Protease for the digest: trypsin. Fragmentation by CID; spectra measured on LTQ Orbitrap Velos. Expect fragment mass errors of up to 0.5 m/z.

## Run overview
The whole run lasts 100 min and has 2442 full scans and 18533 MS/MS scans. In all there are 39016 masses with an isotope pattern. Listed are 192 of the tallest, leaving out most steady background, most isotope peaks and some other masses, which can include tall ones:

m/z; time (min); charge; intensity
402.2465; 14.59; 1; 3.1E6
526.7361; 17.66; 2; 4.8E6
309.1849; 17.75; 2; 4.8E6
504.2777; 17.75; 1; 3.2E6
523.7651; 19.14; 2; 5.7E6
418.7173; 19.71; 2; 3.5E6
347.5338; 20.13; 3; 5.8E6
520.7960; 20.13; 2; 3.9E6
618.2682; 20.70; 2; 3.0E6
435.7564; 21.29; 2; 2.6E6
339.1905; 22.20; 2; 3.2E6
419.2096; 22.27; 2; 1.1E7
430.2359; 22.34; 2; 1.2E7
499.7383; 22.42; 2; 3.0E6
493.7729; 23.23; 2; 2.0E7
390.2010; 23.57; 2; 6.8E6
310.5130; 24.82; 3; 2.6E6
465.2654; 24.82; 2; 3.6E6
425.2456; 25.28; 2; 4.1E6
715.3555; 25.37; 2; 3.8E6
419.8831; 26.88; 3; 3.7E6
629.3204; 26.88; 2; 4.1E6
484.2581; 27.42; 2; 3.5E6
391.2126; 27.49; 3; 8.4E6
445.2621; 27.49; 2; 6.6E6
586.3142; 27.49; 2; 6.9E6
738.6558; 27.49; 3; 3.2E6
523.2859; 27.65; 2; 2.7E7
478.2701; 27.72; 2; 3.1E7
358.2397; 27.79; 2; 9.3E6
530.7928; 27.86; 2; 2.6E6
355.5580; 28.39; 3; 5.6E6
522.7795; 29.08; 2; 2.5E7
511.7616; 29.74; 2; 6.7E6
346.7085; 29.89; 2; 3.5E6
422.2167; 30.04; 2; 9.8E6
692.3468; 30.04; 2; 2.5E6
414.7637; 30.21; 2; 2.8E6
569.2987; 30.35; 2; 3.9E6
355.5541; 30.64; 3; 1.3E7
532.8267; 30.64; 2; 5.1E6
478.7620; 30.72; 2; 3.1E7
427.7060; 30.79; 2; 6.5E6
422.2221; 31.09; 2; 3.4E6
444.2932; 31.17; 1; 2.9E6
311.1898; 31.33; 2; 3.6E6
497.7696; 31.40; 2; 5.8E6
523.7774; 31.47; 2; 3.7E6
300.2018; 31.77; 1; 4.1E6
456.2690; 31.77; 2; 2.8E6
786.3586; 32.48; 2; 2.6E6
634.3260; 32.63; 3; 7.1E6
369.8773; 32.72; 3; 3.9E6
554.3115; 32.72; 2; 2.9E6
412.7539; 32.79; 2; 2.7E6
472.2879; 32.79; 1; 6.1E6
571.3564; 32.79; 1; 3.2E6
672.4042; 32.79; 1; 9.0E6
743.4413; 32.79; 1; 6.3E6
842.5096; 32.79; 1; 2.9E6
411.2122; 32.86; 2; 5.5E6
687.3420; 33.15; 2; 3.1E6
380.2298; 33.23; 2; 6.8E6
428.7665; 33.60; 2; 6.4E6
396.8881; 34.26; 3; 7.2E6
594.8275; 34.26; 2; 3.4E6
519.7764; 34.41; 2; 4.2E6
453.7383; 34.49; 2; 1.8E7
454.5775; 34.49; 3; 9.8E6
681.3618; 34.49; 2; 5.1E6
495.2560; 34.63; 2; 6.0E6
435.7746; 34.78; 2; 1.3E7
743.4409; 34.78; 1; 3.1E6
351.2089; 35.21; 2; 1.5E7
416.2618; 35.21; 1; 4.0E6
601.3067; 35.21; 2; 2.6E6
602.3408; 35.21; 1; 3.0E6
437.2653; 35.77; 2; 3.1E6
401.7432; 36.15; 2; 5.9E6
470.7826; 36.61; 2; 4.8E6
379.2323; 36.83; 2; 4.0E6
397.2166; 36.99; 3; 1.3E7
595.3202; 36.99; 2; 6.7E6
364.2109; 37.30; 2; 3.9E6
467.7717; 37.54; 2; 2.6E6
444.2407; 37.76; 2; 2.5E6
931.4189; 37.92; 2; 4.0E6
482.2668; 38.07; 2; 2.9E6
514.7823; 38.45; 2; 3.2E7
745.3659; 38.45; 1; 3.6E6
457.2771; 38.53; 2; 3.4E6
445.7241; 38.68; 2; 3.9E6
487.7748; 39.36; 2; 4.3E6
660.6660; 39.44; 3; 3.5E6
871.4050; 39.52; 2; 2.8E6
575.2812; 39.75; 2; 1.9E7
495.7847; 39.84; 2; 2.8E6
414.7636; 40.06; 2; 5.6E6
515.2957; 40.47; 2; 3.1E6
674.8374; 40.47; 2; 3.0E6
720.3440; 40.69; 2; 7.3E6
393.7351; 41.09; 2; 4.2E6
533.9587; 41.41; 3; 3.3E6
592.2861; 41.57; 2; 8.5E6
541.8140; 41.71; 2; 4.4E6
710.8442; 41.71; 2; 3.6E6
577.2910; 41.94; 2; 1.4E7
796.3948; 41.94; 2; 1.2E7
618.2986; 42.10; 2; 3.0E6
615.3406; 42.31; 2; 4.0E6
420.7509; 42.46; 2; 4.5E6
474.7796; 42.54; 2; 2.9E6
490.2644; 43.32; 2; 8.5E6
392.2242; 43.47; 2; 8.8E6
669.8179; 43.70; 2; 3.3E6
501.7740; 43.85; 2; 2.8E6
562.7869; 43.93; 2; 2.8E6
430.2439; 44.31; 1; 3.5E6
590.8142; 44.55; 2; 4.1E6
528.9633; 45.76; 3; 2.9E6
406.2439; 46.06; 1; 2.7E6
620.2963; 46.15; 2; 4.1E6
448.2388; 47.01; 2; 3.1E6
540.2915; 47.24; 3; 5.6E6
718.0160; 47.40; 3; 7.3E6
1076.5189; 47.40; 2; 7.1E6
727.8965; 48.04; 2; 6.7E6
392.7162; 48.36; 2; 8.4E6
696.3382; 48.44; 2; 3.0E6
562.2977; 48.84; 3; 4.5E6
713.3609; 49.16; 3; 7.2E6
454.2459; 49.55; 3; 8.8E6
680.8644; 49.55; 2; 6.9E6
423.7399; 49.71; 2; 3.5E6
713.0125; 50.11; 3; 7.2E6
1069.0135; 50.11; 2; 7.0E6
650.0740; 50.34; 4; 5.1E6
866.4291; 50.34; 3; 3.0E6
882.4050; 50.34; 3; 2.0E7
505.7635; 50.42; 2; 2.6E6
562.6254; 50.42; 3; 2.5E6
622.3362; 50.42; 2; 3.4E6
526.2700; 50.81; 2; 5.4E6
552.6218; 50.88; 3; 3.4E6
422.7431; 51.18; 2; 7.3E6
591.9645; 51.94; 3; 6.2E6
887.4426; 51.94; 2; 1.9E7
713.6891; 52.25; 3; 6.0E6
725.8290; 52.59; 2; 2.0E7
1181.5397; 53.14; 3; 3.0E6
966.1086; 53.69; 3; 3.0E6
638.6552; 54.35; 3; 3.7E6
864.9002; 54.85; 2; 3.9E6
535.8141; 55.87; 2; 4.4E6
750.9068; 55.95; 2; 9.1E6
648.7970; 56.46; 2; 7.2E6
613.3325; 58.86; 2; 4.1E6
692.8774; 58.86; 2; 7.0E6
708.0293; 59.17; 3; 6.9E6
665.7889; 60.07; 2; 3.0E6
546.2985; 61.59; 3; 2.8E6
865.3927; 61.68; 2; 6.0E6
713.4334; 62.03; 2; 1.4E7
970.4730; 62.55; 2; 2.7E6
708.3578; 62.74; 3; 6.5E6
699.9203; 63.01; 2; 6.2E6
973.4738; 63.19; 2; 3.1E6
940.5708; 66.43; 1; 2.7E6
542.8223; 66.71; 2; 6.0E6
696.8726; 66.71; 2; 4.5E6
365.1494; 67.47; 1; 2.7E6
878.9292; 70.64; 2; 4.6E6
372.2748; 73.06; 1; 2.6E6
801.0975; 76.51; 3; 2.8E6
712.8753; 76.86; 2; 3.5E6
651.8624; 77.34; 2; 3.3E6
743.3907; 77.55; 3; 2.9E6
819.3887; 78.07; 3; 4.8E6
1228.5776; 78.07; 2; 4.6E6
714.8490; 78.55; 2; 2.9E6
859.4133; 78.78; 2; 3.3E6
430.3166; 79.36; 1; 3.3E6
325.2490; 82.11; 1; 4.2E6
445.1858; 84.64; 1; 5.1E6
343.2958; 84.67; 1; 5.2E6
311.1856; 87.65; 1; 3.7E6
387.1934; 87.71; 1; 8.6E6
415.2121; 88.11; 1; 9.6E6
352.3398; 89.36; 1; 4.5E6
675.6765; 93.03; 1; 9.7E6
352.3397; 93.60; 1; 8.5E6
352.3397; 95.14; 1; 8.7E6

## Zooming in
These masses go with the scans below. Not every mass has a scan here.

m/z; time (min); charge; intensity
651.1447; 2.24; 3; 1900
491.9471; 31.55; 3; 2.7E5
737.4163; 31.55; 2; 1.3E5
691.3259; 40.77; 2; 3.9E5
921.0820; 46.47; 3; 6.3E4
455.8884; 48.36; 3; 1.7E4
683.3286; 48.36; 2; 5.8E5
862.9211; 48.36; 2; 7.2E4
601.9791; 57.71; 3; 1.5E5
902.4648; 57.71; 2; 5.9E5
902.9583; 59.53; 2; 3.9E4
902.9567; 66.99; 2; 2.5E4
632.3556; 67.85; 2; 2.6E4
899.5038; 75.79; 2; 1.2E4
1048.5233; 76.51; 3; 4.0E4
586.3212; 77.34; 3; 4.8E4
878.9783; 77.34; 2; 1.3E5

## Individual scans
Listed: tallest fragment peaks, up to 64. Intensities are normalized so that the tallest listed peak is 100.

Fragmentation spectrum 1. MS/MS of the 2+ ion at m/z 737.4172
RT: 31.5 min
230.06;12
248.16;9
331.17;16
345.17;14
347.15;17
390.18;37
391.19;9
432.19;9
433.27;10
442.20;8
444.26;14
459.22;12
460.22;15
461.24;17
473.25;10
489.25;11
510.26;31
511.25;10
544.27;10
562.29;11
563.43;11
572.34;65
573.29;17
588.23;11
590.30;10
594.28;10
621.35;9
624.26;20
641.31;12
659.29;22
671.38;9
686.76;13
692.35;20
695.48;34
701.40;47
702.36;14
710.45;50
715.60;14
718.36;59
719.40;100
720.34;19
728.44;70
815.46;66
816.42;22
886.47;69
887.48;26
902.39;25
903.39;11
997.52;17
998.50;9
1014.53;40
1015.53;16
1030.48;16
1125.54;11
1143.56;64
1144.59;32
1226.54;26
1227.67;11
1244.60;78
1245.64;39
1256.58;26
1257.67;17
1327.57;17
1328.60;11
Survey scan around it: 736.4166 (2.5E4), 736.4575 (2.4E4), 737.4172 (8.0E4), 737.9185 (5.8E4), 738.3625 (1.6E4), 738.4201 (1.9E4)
Marked peaks: [(1244.60, "y13+"), (886.47, "y10+"), (815.46, "y9+"), (572.34, "y6+"), (1143.56, "y12+"), (1014.53, "y11+"), (1245.64, "y13+ iso1"), (1144.59, "y12+ iso1"), (887.48, "y10+ iso1"), (1256.58, "b13+"), (902.39, "b9+"), (659.29, "b6+"), (816.42, "y9+ iso1"), (1257.67, "b13+ iso1"), (997.52, "y11-NH3+"), (573.29, "y6+ iso1"), (1327.57, "b14+"), (1015.53, "y11+ iso1"), (1030.48, "b11+"), (331.17, "b3+ or y3+"), (460.22, "b4+"), (444.26, "y4+"), (686.76, "y14++"), (641.31, "b6-H2O+"), (230.06, "b2+"), (588.23, "b5+"), (1328.60, "b14+ iso1"), (903.39, "b9+ iso1"), (1125.54, "b12-H2O+ or y12-H2O+"), (671.38, "y7+"), (432.19, "a4+"), (998.50, "y11-NH3+ iso1"), (442.20, "b4-H2O+")]
Interpretation: TKTEQASGVGALIAK
Probability: 99%

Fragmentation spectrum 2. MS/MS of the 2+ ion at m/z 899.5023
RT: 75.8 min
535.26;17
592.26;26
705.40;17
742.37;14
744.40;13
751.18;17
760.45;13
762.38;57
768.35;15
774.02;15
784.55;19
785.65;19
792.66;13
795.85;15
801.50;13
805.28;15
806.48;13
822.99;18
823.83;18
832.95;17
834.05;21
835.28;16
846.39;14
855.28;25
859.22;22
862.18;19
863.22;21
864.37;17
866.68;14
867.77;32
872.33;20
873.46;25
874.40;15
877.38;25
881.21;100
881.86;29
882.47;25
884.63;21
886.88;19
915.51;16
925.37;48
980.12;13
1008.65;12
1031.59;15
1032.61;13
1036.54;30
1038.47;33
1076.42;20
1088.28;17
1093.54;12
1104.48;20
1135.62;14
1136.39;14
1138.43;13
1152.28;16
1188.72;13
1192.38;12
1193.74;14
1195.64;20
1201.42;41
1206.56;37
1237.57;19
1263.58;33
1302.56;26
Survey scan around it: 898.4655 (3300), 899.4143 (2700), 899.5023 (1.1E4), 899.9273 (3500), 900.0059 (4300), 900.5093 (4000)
Marked peaks: [(762.38, "y8+"), (925.37, "y9+"), (1201.42, "y11+"), (1206.56, "b11+"), (1038.47, "y10+"), (1263.58, "b12+"), (1036.54, "b9+"), (592.26, "y6+"), (1302.56, "y12+"), (873.46, "b8+"), (535.26, "y5+"), (705.40, "y7+"), (874.40, "b8+ iso1"), (742.37, "b7-H2O+"), (1188.72, "b11-H2O+"), (760.45, "b7+"), (1093.54, "b10+")]
Interpretation: IVVALTYIYGIGDTTAK
Probability: 98%

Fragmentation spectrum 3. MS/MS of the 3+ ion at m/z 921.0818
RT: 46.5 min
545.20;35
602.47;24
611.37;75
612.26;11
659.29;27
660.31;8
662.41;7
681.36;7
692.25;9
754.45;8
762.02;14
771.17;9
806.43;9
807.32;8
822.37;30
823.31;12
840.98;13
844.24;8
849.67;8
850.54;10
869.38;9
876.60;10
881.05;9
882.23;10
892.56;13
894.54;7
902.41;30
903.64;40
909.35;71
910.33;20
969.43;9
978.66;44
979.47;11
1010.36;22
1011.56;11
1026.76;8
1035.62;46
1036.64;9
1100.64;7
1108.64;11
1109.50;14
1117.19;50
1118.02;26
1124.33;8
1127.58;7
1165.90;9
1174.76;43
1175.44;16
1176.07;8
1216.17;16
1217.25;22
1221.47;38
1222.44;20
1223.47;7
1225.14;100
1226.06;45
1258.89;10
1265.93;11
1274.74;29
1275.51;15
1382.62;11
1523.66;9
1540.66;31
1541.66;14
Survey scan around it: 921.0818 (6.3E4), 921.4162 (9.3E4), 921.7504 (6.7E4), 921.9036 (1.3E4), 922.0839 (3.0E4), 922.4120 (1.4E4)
Marked peaks: [(1225.14, "y22++"), (611.37, "y11++"), (909.35, "y8+"), (1117.19, "y20++"), (1035.62, "y19++"), (978.66, "y18++"), (1174.76, "y21++"), (1221.47, "y11+"), (545.20, "y5+"), (1540.66, "b14+"), (822.37, "y7+"), (1274.74, "y23++"), (659.29, "y6+"), (1010.36, "y9+"), (1222.44, "y11+ iso1"), (910.33, "y8+ iso1"), (1216.17, "y22-H2O++"), (1541.66, "b14+ iso1"), (762.02, "b14-H2O++"), (892.56, "y16++"), (823.31, "y7+ iso1"), (1011.56, "y9+ iso1"), (1382.62, "b12+"), (876.60, "b16++"), (806.43, "b7+"), (969.43, "y18-H2O++"), (692.25, "b6+"), (1523.66, "b14-NH3+"), (660.31, "y6+ iso1"), (1124.33, "y10+"), (681.36, "y13-H2O++")]
Interpretation: VNVTDYNN(deam)GKFEGTPNTSYNPSDAR
Probability: 65%
Alternative assignments: VNVTDYN(deam)NGKFEGTPNTSYNPSDAR (20%); anything else (15%)
Localization is not certain.

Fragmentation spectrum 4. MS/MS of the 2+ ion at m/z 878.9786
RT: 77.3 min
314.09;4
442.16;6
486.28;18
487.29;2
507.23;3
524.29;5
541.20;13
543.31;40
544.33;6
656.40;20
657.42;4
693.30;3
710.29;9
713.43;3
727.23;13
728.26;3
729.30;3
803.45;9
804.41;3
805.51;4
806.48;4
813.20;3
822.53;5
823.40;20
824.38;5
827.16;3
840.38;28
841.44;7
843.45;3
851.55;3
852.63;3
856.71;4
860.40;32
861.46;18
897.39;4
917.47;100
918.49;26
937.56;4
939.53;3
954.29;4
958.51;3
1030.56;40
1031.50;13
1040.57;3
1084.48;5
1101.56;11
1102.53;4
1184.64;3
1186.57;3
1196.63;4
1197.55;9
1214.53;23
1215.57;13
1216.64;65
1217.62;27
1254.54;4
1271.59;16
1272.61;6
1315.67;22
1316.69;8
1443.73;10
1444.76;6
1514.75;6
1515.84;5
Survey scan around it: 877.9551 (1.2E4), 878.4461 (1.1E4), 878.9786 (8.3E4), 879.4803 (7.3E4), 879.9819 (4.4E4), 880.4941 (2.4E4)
Marked peaks: [(917.47, "y9+"), (1216.64, "y11+"), (543.31, "y5+"), (1030.56, "y10+"), (860.40, "y8+"), (840.38, "b7+"), (1217.62, "y11+ iso1"), (918.49, "y9+ iso1"), (1214.53, "b11+"), (1315.67, "y12+"), (823.40, "b7-NH3+"), (656.40, "y6+"), (861.46, "y8+ iso1"), (486.28, "y4+"), (1271.59, "b12+"), (727.23, "b6+"), (541.20, "b5+"), (1031.50, "y10+ iso1"), (1215.57, "b11+ iso1"), (1101.56, "b10+"), (1443.73, "y13+"), (803.45, "y7+"), (710.29, "b6-NH3+"), (1197.55, "b11-NH3+"), (1316.69, "y12+ iso1"), (841.44, "b7+ iso1"), (1514.75, "y14+"), (1272.61, "b12+ iso1"), (442.16, "b4+"), (544.33, "y5+ iso1"), (1444.76, "y13+ iso1"), (524.29, "b5-NH3+"), (1515.84, "y14+ iso1"), (824.38, "b7-NH3+ iso1"), (1084.48, "b10-NH3+"), (897.39, "b8+"), (1254.54, "b12-NH3+"), (954.29, "b9+"), (1102.53, "b10+ iso1"), (657.42, "y6+ iso1"), (1196.63, "b11-H2O+"), (314.09, "b3+"), (804.41, "y7+ iso1"), (728.26, "b6+ iso1"), (1186.57, "a11+"), (843.45, "y8-NH3+"), (487.29, "y4+ iso1")]
Interpretation: NQAQVWIGGFLGPLTR
Probability: 99%

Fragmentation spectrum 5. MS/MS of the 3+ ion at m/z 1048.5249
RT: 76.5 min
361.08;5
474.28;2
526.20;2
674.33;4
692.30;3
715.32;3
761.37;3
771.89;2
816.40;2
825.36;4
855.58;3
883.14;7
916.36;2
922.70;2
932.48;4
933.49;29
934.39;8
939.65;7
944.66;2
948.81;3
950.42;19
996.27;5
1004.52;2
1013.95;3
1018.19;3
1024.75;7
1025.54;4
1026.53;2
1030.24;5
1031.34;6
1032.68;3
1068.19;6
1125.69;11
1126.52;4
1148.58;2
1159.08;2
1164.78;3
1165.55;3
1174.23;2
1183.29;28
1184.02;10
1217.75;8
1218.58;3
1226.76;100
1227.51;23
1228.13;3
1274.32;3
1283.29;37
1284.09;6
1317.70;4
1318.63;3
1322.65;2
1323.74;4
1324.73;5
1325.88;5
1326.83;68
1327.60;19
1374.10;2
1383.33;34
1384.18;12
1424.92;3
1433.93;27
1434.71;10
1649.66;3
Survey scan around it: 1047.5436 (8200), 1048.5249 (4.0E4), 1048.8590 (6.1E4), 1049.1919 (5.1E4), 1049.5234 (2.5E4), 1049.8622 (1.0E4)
Marked peaks: [(1226.76, "y23++"), (1326.83, "y25++"), (1283.29, "y24++"), (1383.33, "y26++"), (1183.29, "y22++"), (1433.93, "y27++"), (950.42, "y27-H2O+++"), (1125.69, "y21++"), (939.65, "y17++"), (1024.75, "y19++"), (883.14, "y16++"), (1068.19, "y20++"), (996.27, "y18++"), (825.36, "y15++"), (674.33, "b6-H2O+"), (1164.78, "b22++"), (715.32, "y6+"), (692.30, "b6+"), (474.28, "b4-H2O+"), (816.40, "y7+")]
Interpretation: NYTLSLSDDSGILDGAVSIDKYTPQELTK
Probability: 98%

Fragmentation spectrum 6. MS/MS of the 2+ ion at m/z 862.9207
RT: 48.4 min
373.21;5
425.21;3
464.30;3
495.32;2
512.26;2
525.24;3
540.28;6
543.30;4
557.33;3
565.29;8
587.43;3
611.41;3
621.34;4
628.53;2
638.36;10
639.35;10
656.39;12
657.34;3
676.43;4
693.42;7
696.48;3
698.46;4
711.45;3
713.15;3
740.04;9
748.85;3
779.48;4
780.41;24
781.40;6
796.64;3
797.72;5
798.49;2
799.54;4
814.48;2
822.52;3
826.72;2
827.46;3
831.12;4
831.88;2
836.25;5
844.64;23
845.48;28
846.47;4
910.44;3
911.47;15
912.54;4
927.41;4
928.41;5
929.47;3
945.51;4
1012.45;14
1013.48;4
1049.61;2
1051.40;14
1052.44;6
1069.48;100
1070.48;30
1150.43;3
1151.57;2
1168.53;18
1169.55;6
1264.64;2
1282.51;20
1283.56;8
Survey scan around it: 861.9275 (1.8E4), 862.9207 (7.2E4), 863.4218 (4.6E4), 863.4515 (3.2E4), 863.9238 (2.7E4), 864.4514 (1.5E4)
Marked peaks: [(1069.48, "y10+"), (1070.48, "y10+ iso1"), (780.41, "y7+"), (1282.51, "y12+"), (1168.53, "y11+"), (911.47, "y8+"), (1051.40, "y10-H2O+"), (1012.45, "y9+"), (656.39, "b6+"), (638.36, "b6-H2O+"), (740.04, "y14-H2O++"), (565.29, "y5+"), (1283.56, "y12+ iso1"), (693.42, "y6+"), (540.28, "b5-NH3+"), (1169.55, "y11+ iso1"), (781.40, "y7+ iso1"), (928.41, "b9-NH3+"), (1013.48, "y9+ iso1"), (912.54, "y8+ iso1"), (927.41, "b9-H2O+"), (945.51, "b9+"), (748.85, "y14++"), (557.33, "b5+"), (425.21, "b4-H2O+"), (464.30, "y4+"), (696.48, "b7-NH3+"), (657.34, "b6+ iso1"), (929.47, "b9-NH3+ iso1"), (1264.64, "y12-H2O+"), (814.48, "b8+")]
Interpretation: LDTLNVGTMSQTDTTK
Probability: 99%

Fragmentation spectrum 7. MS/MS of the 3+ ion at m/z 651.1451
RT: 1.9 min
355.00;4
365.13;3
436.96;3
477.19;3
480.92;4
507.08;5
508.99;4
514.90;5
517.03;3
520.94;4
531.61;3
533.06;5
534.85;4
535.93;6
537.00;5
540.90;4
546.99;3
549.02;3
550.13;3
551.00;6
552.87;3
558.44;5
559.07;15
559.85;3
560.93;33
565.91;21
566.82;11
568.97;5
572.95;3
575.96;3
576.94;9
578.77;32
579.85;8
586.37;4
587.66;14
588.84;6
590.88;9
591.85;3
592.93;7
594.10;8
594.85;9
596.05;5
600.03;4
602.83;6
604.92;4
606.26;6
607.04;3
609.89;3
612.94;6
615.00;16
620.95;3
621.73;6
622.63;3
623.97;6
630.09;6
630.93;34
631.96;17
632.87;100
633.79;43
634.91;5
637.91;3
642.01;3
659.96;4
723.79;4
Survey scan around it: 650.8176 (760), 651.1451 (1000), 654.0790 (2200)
Marked peaks: none made
Interpretation: unidentified

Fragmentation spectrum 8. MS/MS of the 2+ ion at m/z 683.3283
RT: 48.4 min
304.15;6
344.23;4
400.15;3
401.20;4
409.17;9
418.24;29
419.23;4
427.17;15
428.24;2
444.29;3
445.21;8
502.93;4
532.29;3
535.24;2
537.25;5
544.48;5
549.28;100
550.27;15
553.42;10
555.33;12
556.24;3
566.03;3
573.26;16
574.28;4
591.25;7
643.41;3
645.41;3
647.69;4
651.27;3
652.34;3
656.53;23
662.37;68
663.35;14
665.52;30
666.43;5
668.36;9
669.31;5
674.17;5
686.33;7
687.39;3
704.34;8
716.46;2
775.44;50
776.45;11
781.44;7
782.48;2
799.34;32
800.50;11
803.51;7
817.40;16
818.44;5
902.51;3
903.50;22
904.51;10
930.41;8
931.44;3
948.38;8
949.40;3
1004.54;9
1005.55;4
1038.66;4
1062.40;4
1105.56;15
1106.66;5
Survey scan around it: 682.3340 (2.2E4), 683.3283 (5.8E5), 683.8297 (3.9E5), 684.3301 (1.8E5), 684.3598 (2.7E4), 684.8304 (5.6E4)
Marked peaks: [(549.28, "y4+"), (662.37, "y5+"), (775.44, "y6+"), (799.34, "b7-H2O+"), (418.24, "y3+"), (903.50, "y7+"), (573.26, "b5-H2O+"), (817.40, "b7+"), (550.27, "y4+ iso1"), (1105.56, "y9+"), (663.35, "y5+ iso1"), (776.45, "y6+ iso1"), (800.50, "b7-H2O+ iso1"), (904.51, "y7+ iso1"), (553.42, "y9++"), (1004.54, "y8+"), (704.34, "b6+"), (445.21, "b4-H2O+"), (948.38, "b8+"), (930.41, "b8-H2O+"), (686.33, "b6-H2O+"), (591.25, "b5+"), (304.15, "y2+"), (1106.66, "y9+ iso1"), (818.44, "b7+ iso1"), (344.23, "b3-H2O+"), (419.23, "y3+ iso1"), (1005.55, "y8+ iso1"), (401.20, "y3-NH3+"), (949.40, "b8+ iso1"), (532.29, "y4-NH3+"), (645.41, "y5-NH3+"), (400.15, "y3-H2O+")]
Interpretation: EMTTQLIMNER
Probability: 99%

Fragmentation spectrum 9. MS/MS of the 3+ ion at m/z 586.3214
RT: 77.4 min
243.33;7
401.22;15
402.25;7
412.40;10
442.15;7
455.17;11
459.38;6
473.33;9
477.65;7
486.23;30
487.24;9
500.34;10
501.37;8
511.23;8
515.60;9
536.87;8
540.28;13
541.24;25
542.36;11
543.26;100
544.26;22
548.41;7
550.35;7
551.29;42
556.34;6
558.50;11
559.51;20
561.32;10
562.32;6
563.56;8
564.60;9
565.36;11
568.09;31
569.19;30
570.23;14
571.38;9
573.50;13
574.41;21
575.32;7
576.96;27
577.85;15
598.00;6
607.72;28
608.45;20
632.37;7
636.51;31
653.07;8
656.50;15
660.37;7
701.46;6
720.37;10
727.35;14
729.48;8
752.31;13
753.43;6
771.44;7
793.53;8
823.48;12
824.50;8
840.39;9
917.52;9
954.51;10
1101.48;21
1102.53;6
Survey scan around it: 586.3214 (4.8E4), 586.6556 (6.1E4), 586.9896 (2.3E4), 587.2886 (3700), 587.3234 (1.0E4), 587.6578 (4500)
Same neutral mass as scan 4, at another charge and at about the same time. Recurring here: that scan's b6+, b7+, b9+, b10+, y4+, y5+, y6+ and y9+.
Marked peaks: [(543.26, "y5+"), (551.29, "b10++"), (636.51, "b12++"), (486.23, "y4+"), (607.72, "b11++"), (541.24, "b5+"), (544.26, "y5+ iso1"), (1101.48, "b10+"), (656.50, "y6+"), (727.35, "b6+"), (542.36, "b5+ iso1"), (954.51, "b9+"), (840.39, "b7+"), (917.52, "y9+"), (487.24, "y4+ iso1"), (477.65, "b9++"), (442.15, "b4+"), (1102.53, "b10+ iso1"), (459.38, "y9++")]
Interpretation: NQAQVWIGGFLGPLTR
Probability: 99%

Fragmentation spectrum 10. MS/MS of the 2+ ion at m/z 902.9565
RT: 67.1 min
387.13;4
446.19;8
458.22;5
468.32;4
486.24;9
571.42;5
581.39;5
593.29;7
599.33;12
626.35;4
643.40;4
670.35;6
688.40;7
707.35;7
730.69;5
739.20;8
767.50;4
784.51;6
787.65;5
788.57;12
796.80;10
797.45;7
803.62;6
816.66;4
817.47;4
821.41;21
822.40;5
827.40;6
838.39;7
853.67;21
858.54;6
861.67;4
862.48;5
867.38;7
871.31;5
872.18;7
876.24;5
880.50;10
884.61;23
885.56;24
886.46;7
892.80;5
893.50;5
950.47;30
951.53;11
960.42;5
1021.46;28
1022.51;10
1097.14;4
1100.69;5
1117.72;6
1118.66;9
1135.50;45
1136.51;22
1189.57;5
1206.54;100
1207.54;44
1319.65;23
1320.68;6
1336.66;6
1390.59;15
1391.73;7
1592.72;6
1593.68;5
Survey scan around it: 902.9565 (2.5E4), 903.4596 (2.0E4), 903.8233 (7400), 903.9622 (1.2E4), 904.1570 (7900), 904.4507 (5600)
Marked peaks: [(1206.54, "y11+"), (1135.50, "y10+"), (1207.54, "y11+ iso1"), (950.47, "y8+"), (1021.46, "y9+"), (1319.65, "y12+"), (1136.51, "y10+ iso1"), (821.41, "y7+"), (853.67, "y16++"), (1390.59, "y13+"), (599.33, "b6+"), (951.53, "y8+ iso1"), (796.80, "y15++"), (1022.51, "y9+ iso1"), (486.24, "b5+"), (446.19, "y4+"), (707.35, "y6+"), (593.29, "y5+"), (1391.73, "y13+ iso1"), (838.39, "b9-NH3+"), (1592.72, "y15+"), (1320.68, "y12+ iso1"), (784.51, "b8+"), (827.40, "a9+"), (670.35, "b7+"), (1593.68, "y15+ iso1"), (1189.57, "y11-NH3+"), (822.40, "y7+ iso1"), (581.39, "b6-H2O+"), (458.22, "a5+"), (571.42, "a6+"), (387.13, "a4+"), (468.32, "b5-H2O+"), (767.50, "b8-NH3+")]
Interpretation: VLN(deam)SAIANAENNFGLEK
Probability: 95%

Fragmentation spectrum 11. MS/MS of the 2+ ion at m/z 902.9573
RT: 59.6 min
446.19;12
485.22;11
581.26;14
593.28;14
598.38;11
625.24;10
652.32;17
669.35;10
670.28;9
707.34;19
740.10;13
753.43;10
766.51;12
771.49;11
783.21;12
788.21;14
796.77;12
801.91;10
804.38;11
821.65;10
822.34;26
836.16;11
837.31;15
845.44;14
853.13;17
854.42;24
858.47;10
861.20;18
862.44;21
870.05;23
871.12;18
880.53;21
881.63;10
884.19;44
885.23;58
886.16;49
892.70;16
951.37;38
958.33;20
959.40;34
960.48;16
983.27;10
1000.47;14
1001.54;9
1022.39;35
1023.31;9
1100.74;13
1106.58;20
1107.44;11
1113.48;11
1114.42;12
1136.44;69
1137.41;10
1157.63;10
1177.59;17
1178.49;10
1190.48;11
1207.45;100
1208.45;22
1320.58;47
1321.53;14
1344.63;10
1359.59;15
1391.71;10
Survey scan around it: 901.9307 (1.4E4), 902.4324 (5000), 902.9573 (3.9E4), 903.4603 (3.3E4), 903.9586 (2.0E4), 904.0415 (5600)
Same precursor as scan 10, but 7 min earlier. A modification may sit on another residue here, which would move the fragments between the two sites. The peaks in common include that scan's y4+, y5+, y6+ and y15++.
Marked peaks: [(1207.45, "y11+"), (1136.44, "y10+"), (1320.58, "y12+"), (951.37, "y8+"), (1022.39, "y9+"), (822.34, "y7+"), (854.42, "b9+"), (1208.45, "y11+ iso1"), (707.34, "y6+"), (652.32, "b7-NH3+"), (837.31, "b9-NH3+"), (1359.59, "b13+"), (593.28, "y5+"), (1321.53, "y12+ iso1"), (581.26, "b6-NH3+"), (446.19, "y4+"), (796.77, "y15++"), (598.38, "b6+"), (1190.48, "y11-NH3+"), (485.22, "b5+"), (804.38, "y7-H2O+"), (669.35, "b7+"), (1137.41, "y10+ iso1"), (1391.71, "y13+"), (1023.31, "y9+ iso1")]
Interpretation: VLNSAIANAEN(deam)NFGLEK
Probability: 90%
Alternative assignments: VLNSAIANAENN(deam)FGLEK (10%)
Localization is not certain.

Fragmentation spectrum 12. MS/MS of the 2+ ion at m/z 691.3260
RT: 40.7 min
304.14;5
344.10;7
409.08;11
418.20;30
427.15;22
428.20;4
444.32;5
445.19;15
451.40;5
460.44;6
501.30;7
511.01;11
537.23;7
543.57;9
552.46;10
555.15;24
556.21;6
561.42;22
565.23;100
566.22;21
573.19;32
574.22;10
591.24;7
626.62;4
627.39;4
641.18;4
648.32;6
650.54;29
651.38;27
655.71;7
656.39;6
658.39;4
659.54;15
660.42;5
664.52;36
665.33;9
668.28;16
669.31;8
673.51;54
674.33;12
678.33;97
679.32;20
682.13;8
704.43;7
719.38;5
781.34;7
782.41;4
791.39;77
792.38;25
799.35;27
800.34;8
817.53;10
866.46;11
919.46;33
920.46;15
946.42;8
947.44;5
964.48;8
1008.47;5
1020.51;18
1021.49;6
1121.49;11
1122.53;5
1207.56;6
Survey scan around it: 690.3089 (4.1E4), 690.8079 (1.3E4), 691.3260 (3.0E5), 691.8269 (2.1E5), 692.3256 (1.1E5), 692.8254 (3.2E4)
Compared with scan 8, the neutral mass is about 16.00 Da heavier. The peaks in common include that scan's b5+, b6+, b7+, y2+ and y3+. Shifted by that mass: scan 8's b8+ to 964.48, y4+ to 565.23, y5+ to 678.33, y6+ to 791.39, y7+ to 919.46.
Marked peaks: [(565.23, "y4+"), (678.33, "y5+"), (791.39, "y6+"), (919.46, "y7+"), (573.19, "b5-H2O+"), (418.20, "y3+"), (799.35, "b7-H2O+"), (792.38, "y6+ iso1"), (561.42, "y9++"), (566.22, "y4+ iso1"), (679.32, "y5+ iso1"), (1020.51, "y8+"), (445.19, "b4-H2O+"), (920.46, "y7+ iso1"), (511.01, "y8++"), (1121.49, "y9+"), (817.53, "b7+"), (552.46, "y9-H2O++"), (946.42, "b8-H2O+"), (964.48, "b8+"), (682.13, "prec-H2O++"), (344.10, "b3-H2O+"), (591.24, "b5+"), (704.43, "b6+"), (1207.56, "b10+"), (460.44, "y7++"), (1021.49, "y8+ iso1"), (304.14, "y2+"), (1122.53, "y9+ iso1")]
Interpretation: EMTTQLIM(ox)NER
Probability: 99%

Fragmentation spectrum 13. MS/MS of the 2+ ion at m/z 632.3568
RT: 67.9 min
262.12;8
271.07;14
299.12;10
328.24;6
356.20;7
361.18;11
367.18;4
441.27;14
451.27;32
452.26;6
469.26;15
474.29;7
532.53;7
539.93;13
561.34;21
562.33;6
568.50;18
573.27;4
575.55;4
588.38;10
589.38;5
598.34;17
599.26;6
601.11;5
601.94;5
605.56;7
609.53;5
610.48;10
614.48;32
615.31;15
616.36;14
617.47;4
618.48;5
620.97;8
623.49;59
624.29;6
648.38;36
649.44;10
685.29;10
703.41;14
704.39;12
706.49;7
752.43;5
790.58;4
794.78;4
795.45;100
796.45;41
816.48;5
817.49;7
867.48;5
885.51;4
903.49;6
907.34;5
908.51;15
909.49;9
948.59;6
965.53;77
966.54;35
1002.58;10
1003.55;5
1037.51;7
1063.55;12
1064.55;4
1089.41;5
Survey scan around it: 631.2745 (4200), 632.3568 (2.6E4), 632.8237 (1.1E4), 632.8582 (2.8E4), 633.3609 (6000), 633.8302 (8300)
Marked peaks: [(795.45, "y7+"), (965.53, "y9+"), (623.49, "prec-H2O++"), (796.45, "y7+ iso1"), (648.38, "y6+"), (966.54, "y9+ iso1"), (451.27, "b6-H2O+"), (561.34, "y5+"), (568.50, "y11++"), (598.34, "b7-H2O+"), (469.26, "b6+"), (908.51, "y8+"), (441.27, "a6+"), (616.36, "b7+"), (703.41, "b8+"), (539.93, "y10++"), (361.18, "y3+"), (1002.58, "b11+"), (685.29, "b8-H2O+"), (588.38, "a7+"), (649.44, "y6+ iso1"), (299.12, "b4+"), (909.49, "y8+ iso1"), (262.12, "y2+"), (474.29, "y4+"), (356.20, "b5+"), (452.26, "b6-H2O+ iso1"), (599.26, "b7-H2O+ iso1"), (562.33, "y5+ iso1"), (948.59, "y9-NH3+"), (903.49, "b10+"), (328.24, "a5+"), (1003.55, "b11+ iso1"), (617.47, "b7+ iso1"), (885.51, "b10-H2O+")]
Interpretation: GAGIGIFSSLVSR
Probability: 99%

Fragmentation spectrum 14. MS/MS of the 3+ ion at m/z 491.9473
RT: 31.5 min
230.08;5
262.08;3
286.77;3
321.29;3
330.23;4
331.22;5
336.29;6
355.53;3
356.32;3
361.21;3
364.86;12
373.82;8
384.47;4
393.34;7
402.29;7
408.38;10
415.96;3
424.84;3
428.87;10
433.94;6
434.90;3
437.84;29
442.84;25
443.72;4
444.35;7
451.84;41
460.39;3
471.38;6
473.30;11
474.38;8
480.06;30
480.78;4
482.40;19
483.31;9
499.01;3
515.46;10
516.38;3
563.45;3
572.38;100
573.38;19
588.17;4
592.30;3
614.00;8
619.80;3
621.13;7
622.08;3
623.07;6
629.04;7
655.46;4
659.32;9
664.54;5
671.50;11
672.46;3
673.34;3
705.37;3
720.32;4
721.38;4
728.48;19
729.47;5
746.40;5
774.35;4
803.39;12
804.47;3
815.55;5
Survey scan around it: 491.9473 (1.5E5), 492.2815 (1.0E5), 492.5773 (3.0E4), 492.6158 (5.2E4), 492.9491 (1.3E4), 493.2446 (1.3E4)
Same neutral mass as scan 1, at another charge and at about the same time. The peaks in common include that scan's b2+, b6+, y4+, y7+ and y9+.
Marked peaks: [(451.84, "b9++"), (480.06, "b10++"), (442.84, "b9-H2O++"), (728.48, "y8+"), (803.39, "b8+"), (364.86, "y8++ or b7-H2O++"), (671.50, "y7+"), (515.46, "y5+"), (408.38, "y9++"), (659.32, "b6+"), (444.35, "y4+"), (336.29, "y7++"), (746.40, "b7+"), (815.55, "y9+"), (230.08, "b2+"), (729.47, "y8+ iso1"), (516.38, "y5+ iso1"), (672.46, "y7+ iso1"), (804.47, "b8+ iso1")]
Interpretation: TKTEQASGVGALIAK
Probability: 99%

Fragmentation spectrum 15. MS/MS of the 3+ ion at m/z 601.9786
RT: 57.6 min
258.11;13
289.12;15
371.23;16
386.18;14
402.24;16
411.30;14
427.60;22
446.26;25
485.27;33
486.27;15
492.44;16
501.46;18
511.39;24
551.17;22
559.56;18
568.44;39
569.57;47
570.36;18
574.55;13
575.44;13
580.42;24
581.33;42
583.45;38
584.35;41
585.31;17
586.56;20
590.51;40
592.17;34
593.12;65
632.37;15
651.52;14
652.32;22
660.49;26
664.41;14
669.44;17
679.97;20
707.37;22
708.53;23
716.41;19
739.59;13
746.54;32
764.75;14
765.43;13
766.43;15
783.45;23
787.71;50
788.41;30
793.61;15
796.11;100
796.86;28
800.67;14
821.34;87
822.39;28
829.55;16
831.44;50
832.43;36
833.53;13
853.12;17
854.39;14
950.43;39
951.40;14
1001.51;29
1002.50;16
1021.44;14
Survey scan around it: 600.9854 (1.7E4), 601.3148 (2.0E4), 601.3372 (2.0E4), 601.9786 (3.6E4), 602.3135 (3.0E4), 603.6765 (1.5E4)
Relative to scan 10, this peptide measures about 0.98 Da lighter. The peaks in common include that scan's y4+, y5+, y6+, y7+, y8+, y9+ and y15++.
Marked peaks: [(821.34, "y7+"), (593.12, "y5+"), (581.33, "b6-NH3+"), (950.43, "y8+"), (568.44, "y10++"), (485.27, "b5+"), (796.86, "y15++"), (822.39, "y7+ iso1"), (660.49, "y12++"), (446.26, "y4+"), (511.39, "y9++"), (708.53, "b14++"), (783.45, "b8+"), (652.32, "b7-NH3+"), (707.37, "y6+"), (679.97, "b13++"), (853.12, "y16++"), (669.44, "b7+"), (371.23, "y3-H2O+"), (492.44, "b10++"), (829.55, "b16++"), (386.18, "a4+"), (951.40, "y8+ iso1"), (1021.44, "y9+"), (411.30, "y7++"), (854.39, "b9+"), (739.59, "y14++"), (258.11, "y2-H2O+")]
Interpretation: VLNSAIANAENNFGLEK
Probability: 99%

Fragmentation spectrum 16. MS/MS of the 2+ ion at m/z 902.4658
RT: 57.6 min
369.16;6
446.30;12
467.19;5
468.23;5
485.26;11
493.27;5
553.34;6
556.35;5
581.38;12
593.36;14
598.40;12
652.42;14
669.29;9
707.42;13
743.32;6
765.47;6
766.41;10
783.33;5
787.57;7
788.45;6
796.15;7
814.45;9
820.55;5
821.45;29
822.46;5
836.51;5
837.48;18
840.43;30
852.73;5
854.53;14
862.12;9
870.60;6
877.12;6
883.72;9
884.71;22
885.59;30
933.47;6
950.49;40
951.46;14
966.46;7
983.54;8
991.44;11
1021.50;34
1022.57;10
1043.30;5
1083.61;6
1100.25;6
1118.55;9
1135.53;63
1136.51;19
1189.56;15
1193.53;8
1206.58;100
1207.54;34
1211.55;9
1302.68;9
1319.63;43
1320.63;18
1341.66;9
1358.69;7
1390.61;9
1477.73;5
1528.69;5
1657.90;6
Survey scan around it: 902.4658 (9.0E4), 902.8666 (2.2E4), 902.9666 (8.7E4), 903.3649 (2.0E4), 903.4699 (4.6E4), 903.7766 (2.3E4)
Same neutral mass as scan 15, in a different charge state and at about the same time. Recurring here: that scan's b8+, b9+, y4+, y5+, y6+, y7+, y8+ and y9+.
Marked peaks: [(1206.58, "y11+"), (1135.53, "y10+"), (1319.63, "y12+"), (950.49, "y8+"), (1021.50, "y9+"), (1207.54, "y11+ iso1"), (821.45, "y7+"), (1136.51, "y10+ iso1"), (837.48, "b9-NH3+"), (1320.63, "y12+ iso1"), (1189.56, "y11-NH3+"), (593.36, "y5+"), (652.42, "b7-NH3+"), (854.53, "b9+"), (951.46, "y8+ iso1"), (707.42, "y6+"), (446.30, "y4+"), (581.38, "b6-NH3+"), (598.40, "b6+"), (485.26, "b5+"), (766.41, "b8-NH3+"), (1022.57, "y9+ iso1"), (1118.55, "y10-NH3+"), (1211.55, "b12+"), (669.29, "b7+"), (1341.66, "b13-NH3+"), (1390.61, "y13+"), (1302.68, "y12-NH3+"), (983.54, "b10+"), (1193.53, "b12-H2O+"), (787.57, "y15-H2O++"), (1358.69, "b13+"), (966.46, "b10-NH3+"), (1657.90, "b16+"), (933.47, "y8-NH3+"), (765.47, "b8-H2O+"), (783.33, "b8+"), (1477.73, "y14+"), (836.51, "b9-H2O+"), (822.46, "y7+ iso1"), (1528.69, "b15+")]
Interpretation: VLNSAIANAENNFGLEK
Probability: 99%

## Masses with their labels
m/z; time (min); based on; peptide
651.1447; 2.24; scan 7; not assigned
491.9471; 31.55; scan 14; TKTEQASGVGALIAK
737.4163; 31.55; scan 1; TKTEQASGVGALIAK
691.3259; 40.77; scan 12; EMTTQLIM(ox)NER
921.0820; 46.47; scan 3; VNVTDYNN(deam)GKFEGTPNTSYNPSDAR (uncertain)
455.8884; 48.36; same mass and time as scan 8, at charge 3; EMTTQLIMNER
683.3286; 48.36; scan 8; EMTTQLIMNER
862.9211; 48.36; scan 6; LDTLNVGTMSQTDTTK
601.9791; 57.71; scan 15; VLNSAIANAENNFGLEK
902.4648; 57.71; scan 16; VLNSAIANAENNFGLEK
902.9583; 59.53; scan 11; VLNSAIANAEN(deam)NFGLEK (site uncertain)
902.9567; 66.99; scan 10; VLN(deam)SAIANAENNFGLEK
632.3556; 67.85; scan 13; GAGIGIFSSLVSR
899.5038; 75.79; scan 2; IVVALTYIYGIGDTTAK
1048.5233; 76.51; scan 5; NYTLSLSDDSGILDGAVSIDKYTPQELTK
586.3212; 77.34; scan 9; NQAQVWIGGFLGPLTR
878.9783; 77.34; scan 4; NQAQVWIGGFLGPLTR